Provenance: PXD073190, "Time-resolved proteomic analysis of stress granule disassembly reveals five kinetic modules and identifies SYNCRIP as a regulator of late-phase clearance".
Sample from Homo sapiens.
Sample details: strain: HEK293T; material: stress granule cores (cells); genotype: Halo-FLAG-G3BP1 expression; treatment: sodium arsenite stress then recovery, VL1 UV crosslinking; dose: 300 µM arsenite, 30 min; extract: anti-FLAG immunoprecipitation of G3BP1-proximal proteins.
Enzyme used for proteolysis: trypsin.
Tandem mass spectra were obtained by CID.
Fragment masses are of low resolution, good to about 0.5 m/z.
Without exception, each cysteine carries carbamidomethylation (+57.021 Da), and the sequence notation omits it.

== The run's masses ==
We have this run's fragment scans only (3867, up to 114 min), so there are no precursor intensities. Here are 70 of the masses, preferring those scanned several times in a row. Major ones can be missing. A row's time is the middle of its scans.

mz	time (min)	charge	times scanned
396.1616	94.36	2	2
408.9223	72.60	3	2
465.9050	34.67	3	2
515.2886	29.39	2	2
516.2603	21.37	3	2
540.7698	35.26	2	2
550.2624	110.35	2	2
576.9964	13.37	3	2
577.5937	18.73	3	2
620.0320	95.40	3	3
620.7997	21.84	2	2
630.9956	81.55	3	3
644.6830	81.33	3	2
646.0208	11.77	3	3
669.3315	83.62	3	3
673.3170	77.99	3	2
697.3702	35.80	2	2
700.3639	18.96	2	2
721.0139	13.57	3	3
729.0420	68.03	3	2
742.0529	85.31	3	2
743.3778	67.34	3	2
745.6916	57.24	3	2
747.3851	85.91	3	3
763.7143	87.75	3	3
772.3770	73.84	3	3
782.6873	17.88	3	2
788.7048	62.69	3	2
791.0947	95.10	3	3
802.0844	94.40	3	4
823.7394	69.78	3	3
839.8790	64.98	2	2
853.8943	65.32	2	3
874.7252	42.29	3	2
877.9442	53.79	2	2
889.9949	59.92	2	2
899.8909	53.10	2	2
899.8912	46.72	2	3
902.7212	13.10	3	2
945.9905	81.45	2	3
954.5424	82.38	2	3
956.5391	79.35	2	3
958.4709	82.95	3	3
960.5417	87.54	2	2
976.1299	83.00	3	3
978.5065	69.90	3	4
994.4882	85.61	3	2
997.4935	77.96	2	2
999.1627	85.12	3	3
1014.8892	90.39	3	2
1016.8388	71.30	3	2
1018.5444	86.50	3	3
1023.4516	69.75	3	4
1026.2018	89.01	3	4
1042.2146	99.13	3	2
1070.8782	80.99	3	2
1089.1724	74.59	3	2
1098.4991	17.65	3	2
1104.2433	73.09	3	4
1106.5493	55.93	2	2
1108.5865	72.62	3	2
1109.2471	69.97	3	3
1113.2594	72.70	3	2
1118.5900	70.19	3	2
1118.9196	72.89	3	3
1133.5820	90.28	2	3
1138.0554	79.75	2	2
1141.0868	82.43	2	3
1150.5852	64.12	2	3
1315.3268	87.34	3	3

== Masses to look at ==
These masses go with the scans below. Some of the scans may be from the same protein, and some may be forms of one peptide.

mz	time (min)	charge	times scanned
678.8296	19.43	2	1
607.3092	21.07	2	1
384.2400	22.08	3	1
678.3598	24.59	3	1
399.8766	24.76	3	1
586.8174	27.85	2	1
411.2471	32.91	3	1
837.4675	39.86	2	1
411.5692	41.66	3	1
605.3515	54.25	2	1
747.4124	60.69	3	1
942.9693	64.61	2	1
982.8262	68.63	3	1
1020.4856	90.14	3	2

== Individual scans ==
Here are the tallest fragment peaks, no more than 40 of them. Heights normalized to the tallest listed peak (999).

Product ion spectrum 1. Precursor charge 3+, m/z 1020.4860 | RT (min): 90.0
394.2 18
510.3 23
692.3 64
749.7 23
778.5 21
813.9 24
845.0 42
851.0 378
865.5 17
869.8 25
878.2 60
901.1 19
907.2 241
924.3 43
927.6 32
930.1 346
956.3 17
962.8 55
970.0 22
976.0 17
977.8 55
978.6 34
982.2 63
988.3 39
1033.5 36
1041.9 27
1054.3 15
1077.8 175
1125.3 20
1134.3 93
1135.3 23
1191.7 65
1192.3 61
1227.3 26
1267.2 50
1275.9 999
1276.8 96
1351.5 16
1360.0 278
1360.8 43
Ions assigned:
510.3  b5+
778.5  y7+
813.9  y14++
851.0  y23+++
878.2  y15++
907.2  y25+++
927.6  y16++
930.1  y26-H3PO4+++
962.8  y26+++
1077.8  y19++
1134.3  y20++
1191.7  y21++
1227.3  y22++
1275.9  y23++
1360.0  y25++
First choice: SSS[Phospho]PAPADIAQTVQEDLRTFSWASVTSK - more likely than not, 65%; alternatively S[Phospho]SSPAPADIAQTVQEDLRTFSWASVTSK - less likely, 20%; alternatively SS[Phospho]SPAPADIAQTVQEDLRTFSWASVTSK - less likely, 15%
Protein: Ras GTPase-activating protein-binding protein 1 (G3BP1, Q13283)

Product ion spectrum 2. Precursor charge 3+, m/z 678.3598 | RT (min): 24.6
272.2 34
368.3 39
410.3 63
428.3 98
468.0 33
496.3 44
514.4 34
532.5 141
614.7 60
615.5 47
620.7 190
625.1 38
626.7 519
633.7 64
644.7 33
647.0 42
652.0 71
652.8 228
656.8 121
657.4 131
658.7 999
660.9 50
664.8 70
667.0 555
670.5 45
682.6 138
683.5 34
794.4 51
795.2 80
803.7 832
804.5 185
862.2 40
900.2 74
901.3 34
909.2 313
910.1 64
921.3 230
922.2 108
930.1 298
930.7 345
Ions assigned:
428.3  y3+
468.0  b9++
532.5  b10++
620.7  b17+++
682.6  b13++
794.4  b15-H2O++
803.7  b15++
862.2  y15++
921.3  b17-H2O++ or b17-NH3++
930.1  b17++
First choice: GPRPIREAGEQGDIEPRR - highly likely, 90%
Protein: Ras GTPase-activating protein-binding protein 1 (G3BP1, Q13283)

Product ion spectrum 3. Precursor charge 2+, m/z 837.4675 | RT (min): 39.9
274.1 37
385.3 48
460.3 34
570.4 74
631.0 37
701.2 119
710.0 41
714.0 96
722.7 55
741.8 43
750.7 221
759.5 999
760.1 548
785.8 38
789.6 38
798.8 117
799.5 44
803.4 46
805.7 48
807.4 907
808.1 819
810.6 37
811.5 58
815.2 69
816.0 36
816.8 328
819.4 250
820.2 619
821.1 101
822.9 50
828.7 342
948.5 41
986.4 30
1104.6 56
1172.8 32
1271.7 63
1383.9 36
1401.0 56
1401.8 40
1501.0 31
Ions assigned:
274.1  y2+
385.3  y3-H2O+
460.3  y4+
570.4  b5+
631.0  y10++
701.2  b12++
750.7  b13++
828.7  p-H2O++
1104.6  y9+
1271.7  b11+
1383.9  b12-NH3+
1401.0  b12+
First choice: VLSNRPIMFRGEVR - highly likely, 90%
Protein: Ras GTPase-activating protein-binding protein 1 (G3BP1, Q13283)

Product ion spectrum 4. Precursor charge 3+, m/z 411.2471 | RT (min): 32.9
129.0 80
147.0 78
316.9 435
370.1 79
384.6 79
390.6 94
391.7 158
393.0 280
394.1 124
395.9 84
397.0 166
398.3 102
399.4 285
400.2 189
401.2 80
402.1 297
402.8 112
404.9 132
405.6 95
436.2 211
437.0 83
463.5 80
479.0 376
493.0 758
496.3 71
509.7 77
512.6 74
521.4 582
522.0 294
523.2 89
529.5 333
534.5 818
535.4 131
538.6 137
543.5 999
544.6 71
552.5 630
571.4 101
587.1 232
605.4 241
Ions assigned:
147.0  y1+
405.6  p-H2O+++
436.2  b7++
493.0  b8++
496.3  a4+
534.5  b9-H2O++
538.6  y9++
543.5  b9++
First choice: RPNRLSFITK - highly likely, 90%
Protein: Insulin receptor substrate 4 (IRS4, O14654)

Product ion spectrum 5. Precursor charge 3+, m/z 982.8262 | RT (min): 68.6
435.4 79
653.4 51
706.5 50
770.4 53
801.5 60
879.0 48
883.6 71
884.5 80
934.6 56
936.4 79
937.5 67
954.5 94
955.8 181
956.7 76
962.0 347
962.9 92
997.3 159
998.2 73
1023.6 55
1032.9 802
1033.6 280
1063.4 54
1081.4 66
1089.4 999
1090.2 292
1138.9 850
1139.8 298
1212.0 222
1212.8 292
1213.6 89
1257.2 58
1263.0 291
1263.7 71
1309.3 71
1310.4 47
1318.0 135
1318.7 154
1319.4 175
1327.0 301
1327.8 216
Ions assigned:
435.4  y3+
770.4  b6+
801.5  y6+
936.4  b8-H2O+
954.5  b8+
997.3  y17++
1032.9  y18++
1033.6  b9-H2O+
1063.4  y8+
1089.4  y19++
1138.9  y20++
1212.0  y21++
1263.0  y22++
1318.0  y23-H2O++ or y23-NH3++
1327.0  y23++
First choice: FM[Oxidation]QTFVLAPEGSVANKFYVHNDIFR - highly likely, 90%
Protein: Ras GTPase-activating protein-binding protein 1 (G3BP1, Q13283)

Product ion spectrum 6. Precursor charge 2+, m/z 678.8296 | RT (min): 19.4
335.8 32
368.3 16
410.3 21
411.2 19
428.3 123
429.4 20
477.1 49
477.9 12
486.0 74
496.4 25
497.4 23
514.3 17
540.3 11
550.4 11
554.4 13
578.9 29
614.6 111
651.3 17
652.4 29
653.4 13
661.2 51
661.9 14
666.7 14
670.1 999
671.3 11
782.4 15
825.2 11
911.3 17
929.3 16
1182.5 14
Ions assigned:
410.3  y3-H2O+
428.3  y3+
429.4  y3+ 13C
486.0  y8++
578.9  y10++
614.6  y11++
652.4  y5-H2O+
670.1  p-H2O++
1182.5  b11+
First choice: EAGEQGDIEPRR - almost certain, 99%
Protein: Ras GTPase-activating protein-binding protein 1 (G3BP1, Q13283)

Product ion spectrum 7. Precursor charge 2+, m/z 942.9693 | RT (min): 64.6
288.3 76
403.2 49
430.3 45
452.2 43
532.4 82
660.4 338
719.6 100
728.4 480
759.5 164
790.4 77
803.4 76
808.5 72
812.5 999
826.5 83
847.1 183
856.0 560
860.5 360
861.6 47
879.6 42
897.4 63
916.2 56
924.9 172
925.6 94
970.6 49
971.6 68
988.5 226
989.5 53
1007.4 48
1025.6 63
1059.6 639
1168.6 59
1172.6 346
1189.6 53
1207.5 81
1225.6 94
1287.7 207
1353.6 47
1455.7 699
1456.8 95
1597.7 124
Ions assigned:
288.3  y2+
403.2  y3+
430.3  b5+
532.4  y4+
660.4  y5+
719.6  y13-H2O++
728.4  y13++
759.5  y6+
803.4  y15-H2O++
808.5  b9-H2O+
812.5  y15++
826.5  b9+
847.1  y16-H2O++
856.0  y16++
860.5  y7+
861.6  y7+ 13C
879.6  b10-H2O+
897.4  b10+
970.6  y8-H2O+
971.6  y8-NH3+
988.5  y8+
989.5  y8+ 13C
1007.4  b11-H2O+
1025.6  b11+
1059.6  y9+
1172.6  y10+
1207.5  b13-H2O+
1225.6  b13+
1287.7  y11+
1353.6  b14+
1455.7  y13+
1456.8  y13+ 13C
1597.7  b16+
First choice: SSSPAPADIAQTVQEDLR - almost certain, 99%
Protein: Ras GTPase-activating protein-binding protein 1 (G3BP1, Q13283)

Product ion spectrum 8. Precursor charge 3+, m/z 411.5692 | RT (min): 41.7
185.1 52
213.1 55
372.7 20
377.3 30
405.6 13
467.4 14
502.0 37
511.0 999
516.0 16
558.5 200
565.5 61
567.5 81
Ions assigned:
185.1  a2+
213.1  b2+
502.0  y8-H2O++
511.0  y8++
558.5  y9-H2O++
567.5  y9++
First choice: VLSNRPIMFR - highly likely, 90%
Protein: Ras GTPase-activating protein-binding protein 1 (G3BP1, Q13283)

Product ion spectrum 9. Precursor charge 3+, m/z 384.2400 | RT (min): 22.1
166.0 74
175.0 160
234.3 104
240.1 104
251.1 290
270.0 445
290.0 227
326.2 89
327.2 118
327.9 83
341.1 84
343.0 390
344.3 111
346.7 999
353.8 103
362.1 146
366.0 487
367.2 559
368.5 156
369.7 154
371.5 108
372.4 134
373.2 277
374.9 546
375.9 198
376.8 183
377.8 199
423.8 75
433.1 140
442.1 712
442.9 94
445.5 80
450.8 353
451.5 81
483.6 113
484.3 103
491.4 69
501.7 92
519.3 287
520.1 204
Ions assigned:
175.0  y1+
251.1  b2+
346.7  y9+++
362.1  b3-NH3+
373.2  y3+
450.8  y8++
519.3  y9++
First choice: IHQTGLKVVR - highly likely, 95%
Protein: Regulator of nonsense transcripts 1 (UPF1, Q92900)

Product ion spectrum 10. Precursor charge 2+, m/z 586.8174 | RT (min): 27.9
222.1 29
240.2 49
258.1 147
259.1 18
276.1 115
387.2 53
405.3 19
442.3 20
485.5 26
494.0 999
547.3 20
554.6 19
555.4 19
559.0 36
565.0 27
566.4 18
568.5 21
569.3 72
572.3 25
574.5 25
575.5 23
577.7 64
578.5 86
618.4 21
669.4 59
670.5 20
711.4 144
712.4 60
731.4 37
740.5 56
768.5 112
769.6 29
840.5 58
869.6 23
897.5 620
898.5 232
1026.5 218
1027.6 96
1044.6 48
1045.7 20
Ions assigned:
258.1  a3+ or y2-H2O+
276.1  y2+
387.2  y3-H2O+
405.3  y3+
442.3  b4+
494.0  y8++
578.5  p-NH3++
618.4  y5+
669.4  b6+
670.5  b6+ 13C
731.4  y6+
740.5  a7+
768.5  b7+
769.6  b7+ 13C
897.5  b8+
898.5  b8+ 13C
1026.5  b9+
1027.6  b9+ 13C
First choice: GEVRLNVEEK - almost certain, 99%
Protein: Ras GTPase-activating protein-binding protein 1 (G3BP1, Q13283) (or a close relative)

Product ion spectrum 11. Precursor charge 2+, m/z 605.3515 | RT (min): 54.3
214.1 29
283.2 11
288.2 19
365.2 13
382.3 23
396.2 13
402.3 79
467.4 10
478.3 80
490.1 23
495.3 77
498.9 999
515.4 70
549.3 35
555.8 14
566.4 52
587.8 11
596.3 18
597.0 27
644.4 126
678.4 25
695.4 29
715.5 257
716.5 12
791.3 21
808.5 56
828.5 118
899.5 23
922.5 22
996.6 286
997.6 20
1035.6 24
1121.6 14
Ions assigned:
214.1  b2+
283.2  a3+
288.2  y2+
365.2  b4-NH3+
382.3  b4+
402.3  y3+
478.3  b5-NH3+
495.3  b5+
498.9  y9++
515.4  y4+
549.3  b6-NH3+
566.4  b6+
644.4  y5+
678.4  b7-NH3+
695.4  b7+
715.5  y6+
716.5  y6+ 13C
791.3  b8-NH3+
808.5  b8+
828.5  y7+
899.5  y8+
922.5  b9+
996.6  y9+
997.6  y9+ 13C
1035.6  b10+
First choice: VNPALAELNLR - almost certain, 99%
Protein: Ribonuclease inhibitor (RNH1, P13489)

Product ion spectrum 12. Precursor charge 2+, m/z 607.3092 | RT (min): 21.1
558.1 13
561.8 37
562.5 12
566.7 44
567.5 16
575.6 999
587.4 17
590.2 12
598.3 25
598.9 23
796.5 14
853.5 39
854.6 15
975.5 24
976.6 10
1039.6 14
Ions assigned:
598.3  p-H2O++
853.5  y8+
854.6  y8+ 13C
1039.6  b10+
First choice: M[Oxidation]GRGPGPLQER - highly likely, 90%
Protein: Matrin-3 (MATR3, P43243)

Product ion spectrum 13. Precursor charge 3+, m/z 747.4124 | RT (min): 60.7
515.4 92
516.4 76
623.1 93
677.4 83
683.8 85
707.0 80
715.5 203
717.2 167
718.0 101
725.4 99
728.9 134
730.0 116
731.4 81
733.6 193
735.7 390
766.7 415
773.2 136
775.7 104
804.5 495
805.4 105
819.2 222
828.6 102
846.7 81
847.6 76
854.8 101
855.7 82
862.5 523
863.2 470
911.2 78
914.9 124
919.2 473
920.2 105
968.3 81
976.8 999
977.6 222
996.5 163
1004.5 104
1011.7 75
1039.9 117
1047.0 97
Compared with scan 11, the neutral mass is about 1030.53 Da heavier. The peaks in common include that scan's y4+, y6+, y7+ and y9+.
Ions assigned:
515.4  y4+
623.1  b11++
707.0  b13++
715.5  y6+
775.7  y14++
819.2  y15++
828.6  y7+
862.5  y16++
911.2  b17-H2O++
919.2  y17++
976.8  y18++
996.5  y9+
First choice: CKDISSALRVNPALAELNLR - almost certain, 99%
Protein: Ribonuclease inhibitor (RNH1, P13489)

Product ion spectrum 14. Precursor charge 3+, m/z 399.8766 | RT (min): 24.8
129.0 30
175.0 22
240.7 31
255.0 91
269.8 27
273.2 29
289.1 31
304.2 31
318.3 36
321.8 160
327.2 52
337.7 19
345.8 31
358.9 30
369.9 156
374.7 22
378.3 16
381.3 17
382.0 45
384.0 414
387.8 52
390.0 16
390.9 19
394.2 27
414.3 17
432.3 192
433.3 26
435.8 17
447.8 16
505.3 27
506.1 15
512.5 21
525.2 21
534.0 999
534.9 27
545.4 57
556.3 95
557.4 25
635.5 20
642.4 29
Ions assigned:
273.2  y4++
304.2  y2+
321.8  y5++
384.0  b8++
432.3  y3+
433.3  y3+ 13C
505.3  y9++
512.5  b10++
534.0  y10++
545.4  y4+
556.3  b6+
557.4  b6+ 13C
642.4  y5+
First choice: MGRGPGPLQER - almost certain, 99%
Protein: Matrin-3 (MATR3, P43243)

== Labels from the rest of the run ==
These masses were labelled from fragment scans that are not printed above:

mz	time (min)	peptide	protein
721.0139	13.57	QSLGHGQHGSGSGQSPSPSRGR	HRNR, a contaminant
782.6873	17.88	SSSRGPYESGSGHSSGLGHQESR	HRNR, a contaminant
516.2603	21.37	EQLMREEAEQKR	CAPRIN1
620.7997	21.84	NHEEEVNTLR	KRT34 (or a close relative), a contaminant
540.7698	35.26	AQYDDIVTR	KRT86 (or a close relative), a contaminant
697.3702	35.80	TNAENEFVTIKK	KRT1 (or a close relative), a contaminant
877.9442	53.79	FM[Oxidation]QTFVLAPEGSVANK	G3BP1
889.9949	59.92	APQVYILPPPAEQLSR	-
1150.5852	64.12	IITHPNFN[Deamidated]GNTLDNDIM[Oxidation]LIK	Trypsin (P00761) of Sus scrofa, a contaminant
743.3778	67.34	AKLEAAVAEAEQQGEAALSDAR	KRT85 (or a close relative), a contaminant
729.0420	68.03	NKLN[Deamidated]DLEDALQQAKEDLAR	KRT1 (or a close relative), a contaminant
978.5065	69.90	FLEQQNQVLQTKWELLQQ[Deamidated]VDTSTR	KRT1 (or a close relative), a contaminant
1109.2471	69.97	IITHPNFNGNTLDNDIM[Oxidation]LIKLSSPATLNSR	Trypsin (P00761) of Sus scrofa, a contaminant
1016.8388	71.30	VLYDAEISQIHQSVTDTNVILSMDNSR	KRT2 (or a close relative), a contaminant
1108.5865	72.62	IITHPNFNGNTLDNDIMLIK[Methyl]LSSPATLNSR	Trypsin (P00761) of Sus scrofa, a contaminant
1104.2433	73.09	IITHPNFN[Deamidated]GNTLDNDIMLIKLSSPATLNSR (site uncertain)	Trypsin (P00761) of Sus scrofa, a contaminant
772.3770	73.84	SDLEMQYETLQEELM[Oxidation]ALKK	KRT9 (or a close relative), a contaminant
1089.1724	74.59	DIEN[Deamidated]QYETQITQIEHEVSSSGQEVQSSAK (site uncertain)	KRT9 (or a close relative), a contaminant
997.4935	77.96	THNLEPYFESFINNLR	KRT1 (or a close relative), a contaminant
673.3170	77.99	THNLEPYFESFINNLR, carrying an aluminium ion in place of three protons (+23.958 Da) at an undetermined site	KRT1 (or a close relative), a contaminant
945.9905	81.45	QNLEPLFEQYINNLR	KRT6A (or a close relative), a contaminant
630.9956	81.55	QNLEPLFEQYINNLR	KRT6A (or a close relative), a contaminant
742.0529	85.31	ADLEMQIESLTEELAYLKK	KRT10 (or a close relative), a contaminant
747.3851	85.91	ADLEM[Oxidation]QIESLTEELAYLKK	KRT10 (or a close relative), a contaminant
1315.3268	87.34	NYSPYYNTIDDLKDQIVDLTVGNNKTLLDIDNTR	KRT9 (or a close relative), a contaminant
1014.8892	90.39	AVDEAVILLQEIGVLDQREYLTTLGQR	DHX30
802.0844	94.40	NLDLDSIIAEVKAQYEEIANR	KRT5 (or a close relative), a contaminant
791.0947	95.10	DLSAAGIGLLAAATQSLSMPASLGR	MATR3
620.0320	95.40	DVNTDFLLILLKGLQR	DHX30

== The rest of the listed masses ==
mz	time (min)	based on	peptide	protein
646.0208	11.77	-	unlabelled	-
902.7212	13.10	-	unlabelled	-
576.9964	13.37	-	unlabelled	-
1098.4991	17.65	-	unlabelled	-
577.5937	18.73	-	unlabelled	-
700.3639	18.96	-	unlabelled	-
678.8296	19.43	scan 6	EAGEQGDIEPRR	G3BP1
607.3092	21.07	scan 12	M[Oxidation]GRGPGPLQER	MATR3
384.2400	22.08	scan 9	IHQTGLKVVR	UPF1
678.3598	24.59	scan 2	GPRPIREAGEQGDIEPRR	G3BP1
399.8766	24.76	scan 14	MGRGPGPLQER	MATR3
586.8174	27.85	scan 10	GEVRLNVEEK	G3BP1 (or a close relative)
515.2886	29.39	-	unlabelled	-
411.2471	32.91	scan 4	RPNRLSFITK	IRS4
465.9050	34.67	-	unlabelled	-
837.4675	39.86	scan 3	VLSNRPIMFRGEVR	G3BP1
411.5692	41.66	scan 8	VLSNRPIMFR	G3BP1
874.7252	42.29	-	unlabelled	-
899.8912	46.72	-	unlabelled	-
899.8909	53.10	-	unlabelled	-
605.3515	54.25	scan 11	VNPALAELNLR	RNH1
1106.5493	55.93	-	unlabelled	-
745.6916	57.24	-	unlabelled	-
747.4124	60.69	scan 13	CKDISSALRVNPALAELNLR	RNH1
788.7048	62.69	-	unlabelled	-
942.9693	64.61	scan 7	SSSPAPADIAQTVQEDLR	G3BP1
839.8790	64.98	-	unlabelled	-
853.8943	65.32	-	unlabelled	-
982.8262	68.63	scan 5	FM[Oxidation]QTFVLAPEGSVANKFYVHNDIFR	G3BP1
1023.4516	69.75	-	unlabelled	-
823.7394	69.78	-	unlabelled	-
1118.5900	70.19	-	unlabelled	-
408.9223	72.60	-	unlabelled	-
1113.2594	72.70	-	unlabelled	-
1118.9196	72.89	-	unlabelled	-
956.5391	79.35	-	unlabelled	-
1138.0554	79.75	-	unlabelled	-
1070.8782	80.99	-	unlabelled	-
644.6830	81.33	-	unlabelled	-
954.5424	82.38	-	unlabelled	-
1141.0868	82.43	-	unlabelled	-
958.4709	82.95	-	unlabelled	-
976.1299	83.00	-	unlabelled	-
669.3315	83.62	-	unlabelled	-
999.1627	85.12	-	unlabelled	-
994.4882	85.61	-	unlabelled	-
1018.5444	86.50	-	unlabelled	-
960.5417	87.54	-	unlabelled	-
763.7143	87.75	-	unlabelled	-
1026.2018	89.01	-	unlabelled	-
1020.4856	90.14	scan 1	SSS[Phospho]PAPADIAQTVQEDLRTFSWASVTSK (site uncertain)	G3BP1
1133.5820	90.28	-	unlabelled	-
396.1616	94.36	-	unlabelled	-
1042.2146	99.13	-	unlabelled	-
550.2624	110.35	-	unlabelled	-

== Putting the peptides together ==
- Scans 1, 2, 3, 5, 6, 7, 8 and 10: 8 peptides of Ras GTPase-activating protein-binding protein 1 (G3BP1, Q13283). These scans cover residues 108-132, 230-257, 315-332 and 394-413 of its 466 residues. 1 of the peptides could also come from a close relative.
- Scans 11 and 13: 2 peptides of Ribonuclease inhibitor (RNH1, P13489). These scans cover residues 45-64 of its 461 residues.